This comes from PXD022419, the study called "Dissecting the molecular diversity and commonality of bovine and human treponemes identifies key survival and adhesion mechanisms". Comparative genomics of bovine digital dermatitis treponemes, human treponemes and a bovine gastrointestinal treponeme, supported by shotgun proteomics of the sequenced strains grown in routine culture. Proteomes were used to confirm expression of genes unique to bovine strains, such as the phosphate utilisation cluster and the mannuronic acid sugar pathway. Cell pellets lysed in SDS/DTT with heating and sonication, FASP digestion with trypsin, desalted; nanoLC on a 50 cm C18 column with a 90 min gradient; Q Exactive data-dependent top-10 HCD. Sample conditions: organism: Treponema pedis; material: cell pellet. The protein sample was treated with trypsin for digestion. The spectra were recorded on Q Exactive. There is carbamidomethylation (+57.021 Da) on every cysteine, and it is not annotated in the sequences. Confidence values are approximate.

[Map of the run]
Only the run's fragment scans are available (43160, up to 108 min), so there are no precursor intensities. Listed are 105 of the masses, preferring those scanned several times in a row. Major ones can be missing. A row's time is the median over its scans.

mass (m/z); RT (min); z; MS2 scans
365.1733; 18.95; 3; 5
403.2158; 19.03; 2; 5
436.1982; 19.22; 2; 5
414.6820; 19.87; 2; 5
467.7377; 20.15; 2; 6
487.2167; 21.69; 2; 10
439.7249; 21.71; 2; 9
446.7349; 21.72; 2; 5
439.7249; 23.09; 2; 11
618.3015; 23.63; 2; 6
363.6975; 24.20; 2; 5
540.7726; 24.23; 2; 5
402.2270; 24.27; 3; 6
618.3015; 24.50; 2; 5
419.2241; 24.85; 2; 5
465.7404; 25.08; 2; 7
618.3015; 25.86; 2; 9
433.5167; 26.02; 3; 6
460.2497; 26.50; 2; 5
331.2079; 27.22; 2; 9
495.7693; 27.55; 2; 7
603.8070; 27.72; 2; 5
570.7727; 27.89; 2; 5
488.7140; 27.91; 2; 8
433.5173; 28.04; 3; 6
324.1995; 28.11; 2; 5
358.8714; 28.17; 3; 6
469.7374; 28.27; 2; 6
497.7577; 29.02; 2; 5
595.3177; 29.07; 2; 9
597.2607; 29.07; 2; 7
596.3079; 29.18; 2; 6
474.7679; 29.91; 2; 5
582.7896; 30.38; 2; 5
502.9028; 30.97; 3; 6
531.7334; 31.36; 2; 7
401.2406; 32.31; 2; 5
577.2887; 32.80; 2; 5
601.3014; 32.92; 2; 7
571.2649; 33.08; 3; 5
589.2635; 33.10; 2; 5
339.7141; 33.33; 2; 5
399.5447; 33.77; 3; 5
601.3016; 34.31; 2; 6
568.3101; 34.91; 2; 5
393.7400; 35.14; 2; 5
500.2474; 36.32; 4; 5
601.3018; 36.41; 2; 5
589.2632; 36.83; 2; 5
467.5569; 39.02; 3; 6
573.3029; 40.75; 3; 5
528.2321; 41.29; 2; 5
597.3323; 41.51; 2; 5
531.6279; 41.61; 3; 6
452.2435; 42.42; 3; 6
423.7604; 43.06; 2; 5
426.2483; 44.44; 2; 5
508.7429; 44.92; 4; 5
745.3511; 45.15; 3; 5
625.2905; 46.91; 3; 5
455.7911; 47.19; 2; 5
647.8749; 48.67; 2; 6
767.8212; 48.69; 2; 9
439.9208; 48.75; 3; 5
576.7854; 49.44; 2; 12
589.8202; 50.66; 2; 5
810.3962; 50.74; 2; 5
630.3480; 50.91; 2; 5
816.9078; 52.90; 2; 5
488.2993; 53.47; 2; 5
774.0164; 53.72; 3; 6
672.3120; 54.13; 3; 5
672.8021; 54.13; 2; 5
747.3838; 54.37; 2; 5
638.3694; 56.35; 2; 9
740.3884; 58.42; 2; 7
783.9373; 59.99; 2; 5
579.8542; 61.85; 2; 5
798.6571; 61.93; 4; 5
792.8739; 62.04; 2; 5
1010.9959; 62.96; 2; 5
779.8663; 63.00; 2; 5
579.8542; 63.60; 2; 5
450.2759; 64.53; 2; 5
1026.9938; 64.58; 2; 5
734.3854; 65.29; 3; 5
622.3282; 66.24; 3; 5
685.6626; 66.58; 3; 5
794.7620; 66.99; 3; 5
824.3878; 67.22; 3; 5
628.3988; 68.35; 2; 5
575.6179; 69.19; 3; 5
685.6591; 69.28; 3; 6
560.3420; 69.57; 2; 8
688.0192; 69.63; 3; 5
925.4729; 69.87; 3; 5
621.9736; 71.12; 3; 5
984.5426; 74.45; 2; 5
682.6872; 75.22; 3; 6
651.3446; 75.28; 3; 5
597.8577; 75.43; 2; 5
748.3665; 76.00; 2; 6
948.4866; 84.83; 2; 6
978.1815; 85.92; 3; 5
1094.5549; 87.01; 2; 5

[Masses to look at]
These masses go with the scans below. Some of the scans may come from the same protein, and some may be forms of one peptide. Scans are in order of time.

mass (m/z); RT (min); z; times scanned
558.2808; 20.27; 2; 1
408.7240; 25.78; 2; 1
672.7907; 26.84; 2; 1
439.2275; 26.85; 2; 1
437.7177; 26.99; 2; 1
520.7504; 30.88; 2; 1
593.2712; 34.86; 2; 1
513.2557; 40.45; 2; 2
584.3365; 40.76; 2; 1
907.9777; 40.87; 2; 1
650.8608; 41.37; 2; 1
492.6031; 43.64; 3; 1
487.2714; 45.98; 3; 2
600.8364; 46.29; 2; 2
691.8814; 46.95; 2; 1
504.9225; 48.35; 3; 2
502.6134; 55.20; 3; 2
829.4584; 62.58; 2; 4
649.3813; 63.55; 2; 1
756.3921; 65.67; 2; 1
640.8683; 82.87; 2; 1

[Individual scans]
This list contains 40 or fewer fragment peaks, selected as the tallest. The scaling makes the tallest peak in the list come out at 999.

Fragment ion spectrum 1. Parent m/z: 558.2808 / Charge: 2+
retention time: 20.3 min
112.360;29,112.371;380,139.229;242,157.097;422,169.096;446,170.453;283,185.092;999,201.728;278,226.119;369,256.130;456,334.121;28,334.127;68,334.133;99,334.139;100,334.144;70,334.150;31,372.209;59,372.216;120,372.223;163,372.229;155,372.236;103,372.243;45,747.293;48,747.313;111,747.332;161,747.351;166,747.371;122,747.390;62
What each peak is: y3+ at 372.223 | y6+ at 747.351 | b2+ at 185.092 | b3+ at 256.130 | a2+ at 157.097
Ranking:
- SPALQSCPQK (prob. 90%)
Protein: Small ribosomal subunit protein uS12 (rpsL, S5ZQJ8, Treponema pedis)

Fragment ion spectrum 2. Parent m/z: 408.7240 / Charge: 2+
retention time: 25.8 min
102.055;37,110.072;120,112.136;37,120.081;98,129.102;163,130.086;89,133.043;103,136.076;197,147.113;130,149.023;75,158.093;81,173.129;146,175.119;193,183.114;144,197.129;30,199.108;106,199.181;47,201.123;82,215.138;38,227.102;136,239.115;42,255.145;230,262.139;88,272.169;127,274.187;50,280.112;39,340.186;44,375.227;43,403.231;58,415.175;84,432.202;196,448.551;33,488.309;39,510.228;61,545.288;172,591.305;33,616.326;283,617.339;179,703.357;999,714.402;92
What each peak is: y1+ at 175.119 | y2+ at 272.169 | y3+ at 432.202 | y4+ at 545.288 | y5+ at 616.326 | y6+ at 703.357 | b2+ at 201.123 | y1-NH3+ at 158.093 | y2-NH3+ at 255.145 | y3-NH3+ at 415.175 | b2-H2O+ at 183.114 | a2+ at 173.129 | imm(C(cam)) at 133.043
Ranking:
- ISALCPR (prob. 99%)
Protein: Uncharacterized protein (TPE_0432, S5ZY47, Treponema pedis)

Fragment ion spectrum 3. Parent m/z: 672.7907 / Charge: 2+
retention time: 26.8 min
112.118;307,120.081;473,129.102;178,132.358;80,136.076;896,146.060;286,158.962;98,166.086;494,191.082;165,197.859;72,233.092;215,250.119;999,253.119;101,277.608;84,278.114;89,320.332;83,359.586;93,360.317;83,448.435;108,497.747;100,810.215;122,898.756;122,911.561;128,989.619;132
What each peak is: y1+ at 166.086 | y2+ at 253.119 | b2+ at 278.114 | a2+ at 250.119 | imm(F) at 120.081 | imm(Y) at 136.076
Ranking:
- NYEEENKNASF (prob. 90%)
Protein: Uncharacterized protein (TPE_0432, S5ZY47, Treponema pedis)

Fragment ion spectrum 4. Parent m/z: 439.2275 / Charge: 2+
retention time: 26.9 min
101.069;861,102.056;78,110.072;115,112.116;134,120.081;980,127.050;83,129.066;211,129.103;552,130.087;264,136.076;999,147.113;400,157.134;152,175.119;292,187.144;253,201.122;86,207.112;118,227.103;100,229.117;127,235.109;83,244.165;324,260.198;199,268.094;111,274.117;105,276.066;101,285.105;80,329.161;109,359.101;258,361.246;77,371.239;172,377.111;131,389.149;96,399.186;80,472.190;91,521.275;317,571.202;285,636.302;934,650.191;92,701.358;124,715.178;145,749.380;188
What each peak is: y1+ at 147.113 | y2+ at 260.198 | y3+ at 361.246 | y4+ at 521.275 | y5+ at 636.302 | y6+ at 749.380 | b2+ at 129.066 | y1-H2O+ at 129.103 | y1-NH3+ at 130.087 | a2+ at 101.069 | int DCT-H2O at 359.101 | int DCT at 377.111 | int LDC at 389.149
Ranking:
- GALDCTIK (prob. 99%)
Protein: Citrate lyase subunit gamma (citD, S6A1G8, Treponema pedis)

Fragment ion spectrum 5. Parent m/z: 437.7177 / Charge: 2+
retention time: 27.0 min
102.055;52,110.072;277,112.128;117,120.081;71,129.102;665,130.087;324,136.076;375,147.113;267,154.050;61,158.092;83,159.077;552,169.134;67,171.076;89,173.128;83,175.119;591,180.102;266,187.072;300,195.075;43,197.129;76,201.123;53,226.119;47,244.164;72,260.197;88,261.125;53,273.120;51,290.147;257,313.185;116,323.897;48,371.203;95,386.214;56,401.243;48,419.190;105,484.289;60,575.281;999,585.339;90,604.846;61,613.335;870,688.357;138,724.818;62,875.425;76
What each peak is: y1+ at 175.119 | y2+ at 290.147 | y3+ at 419.190 | y5+ at 575.281 | y6+ at 688.357 | b2+ at 187.072 | y1-NH3+ at 158.092 | y2-NH3+ at 273.120 | y7-H2O++ at 371.203 | a2+ at 159.077 | imm(E) at 102.055
Ranking:
- DALGVEDR (prob. 99%)
Protein: Small ribosomal subunit protein uS12 (rpsL, S5ZQJ8, Treponema pedis)

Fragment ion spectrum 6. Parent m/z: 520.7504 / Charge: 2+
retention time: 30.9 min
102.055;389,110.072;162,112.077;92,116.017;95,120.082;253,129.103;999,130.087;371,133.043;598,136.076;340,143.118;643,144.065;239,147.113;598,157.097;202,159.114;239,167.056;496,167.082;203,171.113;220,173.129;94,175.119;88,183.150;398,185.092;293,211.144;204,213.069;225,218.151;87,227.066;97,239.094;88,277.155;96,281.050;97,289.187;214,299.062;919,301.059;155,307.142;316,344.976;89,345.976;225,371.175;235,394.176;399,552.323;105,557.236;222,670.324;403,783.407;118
What each peak is: y1+ at 147.113 | y2+ at 307.142 | y3+ at 394.176 | y4+ at 557.236 | y5+ at 670.324 | y6+ at 783.407 | b3+ at 371.175 | y1-H2O+ at 129.103 | y1-NH3+ at 130.087 | a1+ at 133.043 | imm(Y) at 136.076
Ranking:
- CPILYSCK (prob. 99%)
Protein: Uncharacterized protein (TPE_0432, S5ZY47, Treponema pedis)

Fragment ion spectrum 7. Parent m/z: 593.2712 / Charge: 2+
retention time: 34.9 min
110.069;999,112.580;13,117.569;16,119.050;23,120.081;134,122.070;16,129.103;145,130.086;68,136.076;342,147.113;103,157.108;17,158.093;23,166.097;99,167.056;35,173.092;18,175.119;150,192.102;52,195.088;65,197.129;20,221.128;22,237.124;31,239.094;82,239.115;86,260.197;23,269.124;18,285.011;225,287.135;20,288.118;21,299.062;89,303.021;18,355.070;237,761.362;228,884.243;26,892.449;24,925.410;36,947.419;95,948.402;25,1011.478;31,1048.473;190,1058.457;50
What each peak is: y1+ at 175.119 | y5+ at 761.362 | y7+ at 947.419 | y8+ at 1048.473 | b2+ at 239.115 | y1-H2O+ at 157.108 | y1-NH3+ at 158.093 | y2-NH3+ at 287.135 | int TA at 173.092 | int TAD at 288.118 | imm(H) at 110.069 | imm(F) at 120.081 | imm(Y) at 136.076
Ranking:
- HTADFYFER (prob. 98%)
Protein: Adenylate cyclase (TPE_2595, S5ZQY6, Treponema pedis)

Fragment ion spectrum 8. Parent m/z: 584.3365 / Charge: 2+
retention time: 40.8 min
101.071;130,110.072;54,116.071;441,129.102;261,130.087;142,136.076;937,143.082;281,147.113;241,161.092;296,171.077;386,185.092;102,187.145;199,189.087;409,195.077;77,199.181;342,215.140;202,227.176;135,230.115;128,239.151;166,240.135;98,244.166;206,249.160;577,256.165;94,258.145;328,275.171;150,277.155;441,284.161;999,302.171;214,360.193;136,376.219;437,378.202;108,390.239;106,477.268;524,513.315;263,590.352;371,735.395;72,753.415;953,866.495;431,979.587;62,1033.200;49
What each peak is: y1+ at 147.113 | y2+ at 275.171 | y3+ at 376.219 | y4+ at 477.268 | y5+ at 590.352 | y6+ at 753.415 | y7+ at 866.495 | y8+ at 979.587 | b2+ at 189.087 | b3+ at 302.171 | y1-H2O+ at 129.102 | y1-NH3+ at 130.087 | y2-NH3+ at 258.145 | b2-H2O+ at 171.077 | b3-H2O+ at 284.161 | a2+ at 161.092 | int TL-CO at 187.145 | int LI-CO at 199.181 | int TL at 215.140 | int LI at 227.176 | int TQ at 230.115 | int IY-CO at 249.160 | int IY at 277.155 | int YLT-H2O at 360.193 | int YLT at 378.202 | int LIY at 390.239 | imm(Q) at 101.071 | imm(Y) at 136.076
Ranking:
- STLIYLTTQK (prob. 99%)
Protein: Uncharacterized protein (TPE_0432, S5ZY47, Treponema pedis)

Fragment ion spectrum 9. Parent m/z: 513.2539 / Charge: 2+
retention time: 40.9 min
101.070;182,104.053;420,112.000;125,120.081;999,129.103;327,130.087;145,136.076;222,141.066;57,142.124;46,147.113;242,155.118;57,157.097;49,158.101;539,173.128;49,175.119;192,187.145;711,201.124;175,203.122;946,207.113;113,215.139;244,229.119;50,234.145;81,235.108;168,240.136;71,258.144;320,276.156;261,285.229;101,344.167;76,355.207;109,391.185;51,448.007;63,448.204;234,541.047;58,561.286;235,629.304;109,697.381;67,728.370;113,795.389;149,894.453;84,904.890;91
What each peak is: y1+ at 147.113 | y2+ at 276.156 | y3+ at 391.185 | y4+ at 448.204 | y5+ at 561.286 | y7+ at 795.389 | y8+ at 894.453 | y1-H2O+ at 129.103 | y1-NH3+ at 130.087 | y2-H2O+ at 258.144 | a2+ at 203.122 | int SF-CO at 207.113 | int SF at 235.108 | imm(M) at 104.053 | imm(F) at 120.081
Ranking:
- MVSFLGDEK (prob. 99%)
Protein: a variant or close relative of Signal recognition particle protein (ffh, A0A0B7GUU0, Treponema phagedenis)

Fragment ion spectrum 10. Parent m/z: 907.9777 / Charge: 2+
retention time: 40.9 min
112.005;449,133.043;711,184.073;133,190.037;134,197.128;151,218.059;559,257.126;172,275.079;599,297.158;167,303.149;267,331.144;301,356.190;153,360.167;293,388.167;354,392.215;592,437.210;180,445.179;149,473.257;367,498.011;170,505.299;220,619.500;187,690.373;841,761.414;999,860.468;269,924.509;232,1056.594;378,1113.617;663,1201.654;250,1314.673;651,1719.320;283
What each peak is: y4+ at 392.215 | y5+ at 505.299 | y7+ at 690.373 | y8+ at 761.414 | y9+ at 860.468 | y11+ at 1056.594 | y12+ at 1113.617 | b3+ at 331.144 | b4+ at 388.167 | a3+ at 303.149 | a4+ at 360.167 | int PV at 197.128 | int GC at 218.059 | int AGQ at 257.126 | int GCG at 275.079 | int VAGQ at 356.190 | imm(C(cam)) at 133.043
Ranking:
- IGCGINSGPVVAGQIGSTK (prob. 99%)
Protein: Adenylate cyclase (TPE_2595, S5ZQY6, Treponema pedis)

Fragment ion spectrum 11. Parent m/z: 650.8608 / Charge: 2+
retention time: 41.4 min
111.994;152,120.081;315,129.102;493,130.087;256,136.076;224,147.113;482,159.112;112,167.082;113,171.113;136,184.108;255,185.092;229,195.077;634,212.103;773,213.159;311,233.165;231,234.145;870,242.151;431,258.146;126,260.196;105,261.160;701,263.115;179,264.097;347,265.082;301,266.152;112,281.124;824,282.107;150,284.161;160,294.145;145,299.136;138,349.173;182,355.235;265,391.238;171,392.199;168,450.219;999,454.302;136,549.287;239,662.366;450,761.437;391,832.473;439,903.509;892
What each peak is: y1+ at 147.113 | y2+ at 234.145 | y3+ at 349.173 | y4+ at 450.219 | y5+ at 549.287 | y6+ at 662.366 | y7+ at 761.437 | y8+ at 832.473 | y9+ at 903.509 | b2+ at 212.103 | b3+ at 299.136 | y1-H2O+ at 129.102 | y1-NH3+ at 130.087 | b2-NH3+ at 195.077 | b3-H2O+ at 281.124 | b3-NH3+ at 282.107 | a2+ at 184.108 | int PS-H2O at 167.082 | int VA at 171.113 | int PS at 185.092 | int VL at 213.159 | int VAA at 242.151 | int SVA at 258.146 | int PSV-H2O at 266.152 | int PSV at 284.161 | int AAVL at 355.235
Ranking:
- NPSVAAVLVTDSK (prob. 99%)
Protein: Adenylate cyclase (TPE_2595, S5ZQY6, Treponema pedis)

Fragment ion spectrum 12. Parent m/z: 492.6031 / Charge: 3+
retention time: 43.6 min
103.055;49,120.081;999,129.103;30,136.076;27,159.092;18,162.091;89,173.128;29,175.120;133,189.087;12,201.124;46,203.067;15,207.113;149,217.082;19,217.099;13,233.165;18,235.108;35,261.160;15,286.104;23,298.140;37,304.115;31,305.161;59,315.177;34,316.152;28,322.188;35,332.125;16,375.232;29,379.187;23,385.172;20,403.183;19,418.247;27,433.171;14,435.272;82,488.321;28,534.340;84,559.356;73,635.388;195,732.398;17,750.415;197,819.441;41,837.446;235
What each peak is: y1+ at 175.120 | y3+ at 375.232 | y4+ at 488.321 | y5+ at 559.356
Ranking:
- M[Oxidation]NKELDAVALSIR (prob. 90%)
Protein: Transketolase (HMPREF9195_01906, A0AA87TEG7, Treponema medium)
Probable second peptide in the scan: FSDTVIFR (2+), giving b2+ at 235.108 | y2+ at 322.188 | y3+ at 435.272 | y4+ at 534.340 | y5+ at 635.388 | y6+ at 750.415 | y7+ at 837.446

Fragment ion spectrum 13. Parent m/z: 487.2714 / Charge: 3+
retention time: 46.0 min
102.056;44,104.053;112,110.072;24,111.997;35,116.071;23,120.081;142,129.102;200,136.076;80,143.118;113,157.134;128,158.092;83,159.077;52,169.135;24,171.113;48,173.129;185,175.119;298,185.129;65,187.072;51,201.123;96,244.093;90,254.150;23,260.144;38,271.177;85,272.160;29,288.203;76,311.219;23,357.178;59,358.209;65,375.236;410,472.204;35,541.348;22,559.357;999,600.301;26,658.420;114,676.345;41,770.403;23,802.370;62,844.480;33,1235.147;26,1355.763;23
Compared with scan 12, the neutral mass is about 16.00 Da lighter. Shared peaks include scan 12's y1+, y3+ and y5+.
What each peak is: y1+ at 175.119 | y2+ at 288.203 | y3+ at 375.236 | y5+ at 559.357 | y6+ at 658.420 | y8+ at 844.480 | b7+ at 802.370 | y1-NH3+ at 158.092 | y2-NH3+ at 271.177 | y3-NH3+ at 358.209 | y5-H2O+ at 541.348 | int AV-CO at 143.118 | int AL-CO at 157.134 | int DA-CO at 159.077 | int AV at 171.113 | int LS-CO at 173.129 | int AL at 185.129 | int DA at 187.072 | int LS at 201.123 | int ALS-H2O at 254.150 | int ALS at 272.160 | int DAVA at 357.178 | imm(E) at 102.056 | imm(M) at 104.053
Ranking:
- MNKELDAVALSIR (prob. 99%)
Protein: Transketolase (HMPREF9195_01906, A0AA87TEG7, Treponema medium)

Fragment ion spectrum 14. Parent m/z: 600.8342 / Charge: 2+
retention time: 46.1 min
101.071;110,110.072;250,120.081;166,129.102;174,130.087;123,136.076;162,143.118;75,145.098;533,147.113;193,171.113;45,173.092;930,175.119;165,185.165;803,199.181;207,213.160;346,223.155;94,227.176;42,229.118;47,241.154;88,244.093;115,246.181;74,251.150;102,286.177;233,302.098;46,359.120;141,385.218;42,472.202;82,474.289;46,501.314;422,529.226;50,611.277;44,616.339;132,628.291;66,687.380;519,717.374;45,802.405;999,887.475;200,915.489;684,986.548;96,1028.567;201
What each peak is: y1+ at 175.119 | y4+ at 501.314 | y5+ at 616.339 | y6+ at 687.380 | y7+ at 802.405 | y8+ at 915.489 | y9+ at 1028.567 | b2+ at 173.092 | b3+ at 286.177 | y3-NH3+ at 385.218 | a2+ at 145.098 | int LL-CO at 199.181 | int LL at 227.176 | int LD at 229.118 | int DAD at 302.098
Ranking:
- TALLDADVNLR (prob. 99%)
Protein: Signal recognition particle protein (ffh, A0A0B7GUU0, Treponema phagedenis)

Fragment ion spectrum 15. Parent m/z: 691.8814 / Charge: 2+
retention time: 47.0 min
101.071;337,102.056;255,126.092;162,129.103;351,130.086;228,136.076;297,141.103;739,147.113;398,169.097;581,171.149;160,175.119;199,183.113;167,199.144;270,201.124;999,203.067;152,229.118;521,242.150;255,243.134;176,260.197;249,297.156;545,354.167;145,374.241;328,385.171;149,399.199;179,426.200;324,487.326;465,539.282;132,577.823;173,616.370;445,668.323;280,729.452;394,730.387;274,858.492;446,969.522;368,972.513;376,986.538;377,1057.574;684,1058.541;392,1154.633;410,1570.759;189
What each peak is: y1+ at 147.113 | y2+ at 260.197 | y3+ at 374.241 | y4+ at 487.326 | y5+ at 616.370 | y6+ at 729.452 | y7+ at 858.492 | y8+ at 986.538 | y9+ at 1057.574 | y10+ at 1154.633 | y10++ at 577.823 | b2+ at 229.118 | y1-H2O+ at 129.103 | y1-NH3+ at 130.086 | y8-NH3+ at 969.522 | a2+ at 201.124 | int PA-CO at 141.103 | int PA at 169.097 | int EL at 243.134 | int PAQ at 297.156 | int EPAQ at 426.200 | int PAQEL at 539.282 | int PAQELE at 668.323 | imm(Q) at 101.071 | imm(E) at 102.056
Ranking:
- VEPAQELELNLK (prob. 99%)
Protein: Citrate lyase subunit gamma (citD, S6A1G8, Treponema pedis)

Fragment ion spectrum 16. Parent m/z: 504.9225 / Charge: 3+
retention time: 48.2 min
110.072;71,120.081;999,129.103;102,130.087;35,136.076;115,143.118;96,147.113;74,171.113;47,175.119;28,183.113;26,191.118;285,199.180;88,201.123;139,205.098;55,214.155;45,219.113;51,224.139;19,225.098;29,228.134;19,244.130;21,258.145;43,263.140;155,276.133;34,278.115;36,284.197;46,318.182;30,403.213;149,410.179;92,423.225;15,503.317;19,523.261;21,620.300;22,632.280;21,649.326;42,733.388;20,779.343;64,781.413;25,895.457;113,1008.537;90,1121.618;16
What each peak is: y1+ at 147.113 | y3+ at 423.225 | b2+ at 225.098 | b4+ at 410.179 | b5+ at 523.261 | y1-H2O+ at 129.103 | y1-NH3+ at 130.087 | y2-H2O+ at 258.145 | int IS-H2O at 183.113 | int IS at 201.123 | int GF at 205.098 | int NI at 228.134 | imm(H) at 110.072 | imm(F) at 120.081 | imm(Y) at 136.076
Ranking:
- HSANISGFYLFEK (prob. 90%)
Protein: Adenylate cyclase (TPE_2595, S5ZQY6, Treponema pedis)
Probable second peptide in the scan: AFGLIINYDKVEK (3+), giving b2+ at 219.113 | b3+ at 276.133 | y4+ at 503.317 | y6+ at 781.413 | y7+ at 895.457 | y8+ at 1008.537 | y9+ at 1121.618

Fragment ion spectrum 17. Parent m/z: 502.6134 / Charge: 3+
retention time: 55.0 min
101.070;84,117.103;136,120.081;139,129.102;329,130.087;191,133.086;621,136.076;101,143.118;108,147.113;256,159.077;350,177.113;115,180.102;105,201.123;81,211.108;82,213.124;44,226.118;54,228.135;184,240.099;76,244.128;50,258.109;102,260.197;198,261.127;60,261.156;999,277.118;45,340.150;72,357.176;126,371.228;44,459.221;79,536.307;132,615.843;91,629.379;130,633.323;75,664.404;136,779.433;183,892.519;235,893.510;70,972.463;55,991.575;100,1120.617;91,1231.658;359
What each peak is: y1+ at 147.113 | y2+ at 260.197 | y4+ at 536.307 | y5+ at 664.404 | y6+ at 779.433 | y7+ at 892.519 | y8+ at 991.575 | y9+ at 1120.617 | b2+ at 159.077 | y1-H2O+ at 129.102 | y1-NH3+ at 130.087 | y3-H2O+ at 371.228 | y10-NH3+ at 1231.658 | y10-H2O++ at 615.843 | int VQE at 357.176 | imm(Q) at 101.070 | imm(F) at 120.081
Ranking:
- SAVQEVLDKFEIK (prob. 99%)
Protein: Citrate lyase subunit gamma (citD, S6A1G8, Treponema pedis)

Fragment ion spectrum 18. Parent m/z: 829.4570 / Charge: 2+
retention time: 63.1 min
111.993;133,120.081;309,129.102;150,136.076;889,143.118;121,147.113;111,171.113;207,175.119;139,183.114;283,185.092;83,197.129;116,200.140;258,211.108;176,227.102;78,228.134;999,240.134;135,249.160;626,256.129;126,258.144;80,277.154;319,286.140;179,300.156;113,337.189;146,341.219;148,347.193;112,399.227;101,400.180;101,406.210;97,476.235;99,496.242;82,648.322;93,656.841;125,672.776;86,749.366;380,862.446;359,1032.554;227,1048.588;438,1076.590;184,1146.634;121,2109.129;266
What each peak is: y1+ at 147.113 | y3+ at 347.193 | y4+ at 476.235 | y6+ at 648.322 | y7+ at 749.366 | y8+ at 862.446 | y10+ at 1032.554 | b2+ at 228.134 | b3+ at 341.219 | y1-H2O+ at 129.102 | y2-H2O+ at 258.144 | b2-NH3+ at 211.108 | b5-NH3+ at 496.242 | a2+ at 200.140 | int LGD at 286.140 | int DIA at 300.156 | int LGDI at 399.227 | int NLGD at 400.180
Ranking:
- LNLGDIAVLTTAEAEK (prob. 99%)
Protein: Adenylate cyclase (TPE_2595, S5ZQY6, Treponema pedis)

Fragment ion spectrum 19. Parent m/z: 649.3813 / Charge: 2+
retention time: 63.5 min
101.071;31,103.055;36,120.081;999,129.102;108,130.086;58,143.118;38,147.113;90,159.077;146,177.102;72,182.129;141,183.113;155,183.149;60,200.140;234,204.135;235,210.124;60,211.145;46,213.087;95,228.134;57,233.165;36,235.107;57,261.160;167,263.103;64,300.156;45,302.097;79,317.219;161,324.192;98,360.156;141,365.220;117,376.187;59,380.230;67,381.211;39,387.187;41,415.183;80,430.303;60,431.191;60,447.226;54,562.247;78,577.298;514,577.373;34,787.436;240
What each peak is: y1+ at 147.113 | y3+ at 365.220 | y5+ at 577.298 | y7+ at 787.436 | b2+ at 228.134 | y1-H2O+ at 129.102 | y1-NH3+ at 130.086 | b2-H2O+ at 210.124 | b3-NH3+ at 324.192 | b4-H2O+ at 380.230 | b4-NH3+ at 381.211 | a1+ at 101.071 | a2+ at 200.140 | int IP-CO at 183.149 | int IP at 211.145 | int PD at 213.087 | int DF-CO at 235.107 | int DF at 263.103 | int PDF at 360.156 | int PDFA at 431.191 | imm(F) at 120.081
Ranking:
- QVLGIPIPDFAK (prob. 90%)
Protein: Adenylate cyclase (TPE_2595, S5ZQY6, Treponema pedis)

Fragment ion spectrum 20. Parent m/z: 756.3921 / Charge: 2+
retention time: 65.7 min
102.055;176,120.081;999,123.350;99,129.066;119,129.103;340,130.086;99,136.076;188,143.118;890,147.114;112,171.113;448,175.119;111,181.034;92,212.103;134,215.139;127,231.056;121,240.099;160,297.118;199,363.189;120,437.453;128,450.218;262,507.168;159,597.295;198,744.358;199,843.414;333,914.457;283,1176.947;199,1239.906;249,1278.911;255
What each peak is: y1+ at 147.114 | y3+ at 363.189 | y4+ at 450.218 | y5+ at 597.295 | y6+ at 744.358 | y7+ at 843.414 | y8+ at 914.457 | b2+ at 171.113 | y1-H2O+ at 129.103 | y1-NH3+ at 130.086 | a2+ at 143.118 | imm(E) at 102.055 | imm(F) at 120.081
Ranking:
- GLEQGLAVFFSSEK (prob. 99%)
Protein: Adenylate cyclase (TPE_2595, S5ZQY6, Treponema pedis)

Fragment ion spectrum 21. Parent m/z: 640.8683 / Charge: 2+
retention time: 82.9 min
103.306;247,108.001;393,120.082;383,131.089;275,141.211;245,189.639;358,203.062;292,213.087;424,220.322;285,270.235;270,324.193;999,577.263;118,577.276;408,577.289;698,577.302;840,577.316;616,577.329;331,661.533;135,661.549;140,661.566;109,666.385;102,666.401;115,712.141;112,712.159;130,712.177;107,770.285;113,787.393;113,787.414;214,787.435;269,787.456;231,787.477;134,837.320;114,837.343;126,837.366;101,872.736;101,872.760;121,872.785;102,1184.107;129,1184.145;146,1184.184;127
What each peak is: y5+ at 577.302 | y7+ at 787.435 | b3+ at 324.193 | imm(F) at 120.082
Ranking:
- [Gln->pyro-Glu]-QVLGIPIPDFAK (prob. 90%)
Protein: Adenylate cyclase (TPE_2595, S5ZQY6, Treponema pedis)

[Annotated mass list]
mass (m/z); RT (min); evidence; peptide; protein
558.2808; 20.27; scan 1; SPALQSCPQK; rpsL
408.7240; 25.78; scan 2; ISALCPR; Uncharacterized protein (S5ZY47)
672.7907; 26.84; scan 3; NYEEENKNASF; Uncharacterized protein (S5ZY47)
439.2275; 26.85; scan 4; GALDCTIK; citD
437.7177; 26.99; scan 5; DALGVEDR; rpsL
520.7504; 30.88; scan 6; CPILYSCK; Uncharacterized protein (S5ZY47)
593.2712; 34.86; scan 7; HTADFYFER; Adenylate cyclase (S5ZQY6)
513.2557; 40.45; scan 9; MVSFLGDEK; a variant or close relative of ffh
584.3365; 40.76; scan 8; STLIYLTTQK; Uncharacterized protein (S5ZY47)
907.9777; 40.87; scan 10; IGCGINSGPVVAGQIGSTK; Adenylate cyclase (S5ZQY6)
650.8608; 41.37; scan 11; NPSVAAVLVTDSK; Adenylate cyclase (S5ZQY6)
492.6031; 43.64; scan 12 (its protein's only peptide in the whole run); M[Oxidation]NKELDAVALSIR; Transketolase (A0AA87TEG7) (rests on one peptide)
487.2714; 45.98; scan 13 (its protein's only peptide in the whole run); MNKELDAVALSIR; Transketolase (A0AA87TEG7) (rests on one peptide)
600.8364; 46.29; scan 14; TALLDADVNLR; ffh
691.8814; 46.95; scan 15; VEPAQELELNLK; citD
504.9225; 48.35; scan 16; HSANISGFYLFEK; Adenylate cyclase (S5ZQY6)
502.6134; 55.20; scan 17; SAVQEVLDKFEIK; citD
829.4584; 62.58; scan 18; LNLGDIAVLTTAEAEK; Adenylate cyclase (S5ZQY6)
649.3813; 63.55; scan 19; QVLGIPIPDFAK; Adenylate cyclase (S5ZQY6)
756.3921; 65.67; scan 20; GLEQGLAVFFSSEK; Adenylate cyclase (S5ZQY6)
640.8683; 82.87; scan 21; [Gln->pyro-Glu]-QVLGIPIPDFAK; Adenylate cyclase (S5ZQY6)

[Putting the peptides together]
- Scans 1 and 5: 2 peptides of Small ribosomal subunit protein uS12 (rpsL, S5ZQJ8, Treponema pedis). These scans cover residues 21-30 and 103-110 of its 124 residues.
- Scans 2, 3, 6 and 8: 4 peptides of Uncharacterized protein (TPE_0432, S5ZY47, Treponema pedis). These scans cover residues 77-94, 210-216 and 256-266 of its 266 residues.
- Scans 4, 15 and 17: 3 peptides of Citrate lyase subunit gamma (citD, S6A1G8, Treponema pedis). These scans cover residues 21-32, 45-57 and 67-74 of its 87 residues.
- Scans 7, 10, 11, 16, 18, 19, 20 and 21: 7 peptides of Adenylate cyclase (TPE_2595, S5ZQY6, Treponema pedis). These scans cover residues 101-122, 190-203, 236-248, 276-291, 506-524 and 613-624 of its 638 residues.
- Scans 9 and 14: 2 peptides of Signal recognition particle protein (ffh, A0A0B7GUU0, Treponema phagedenis) or of its close relatives.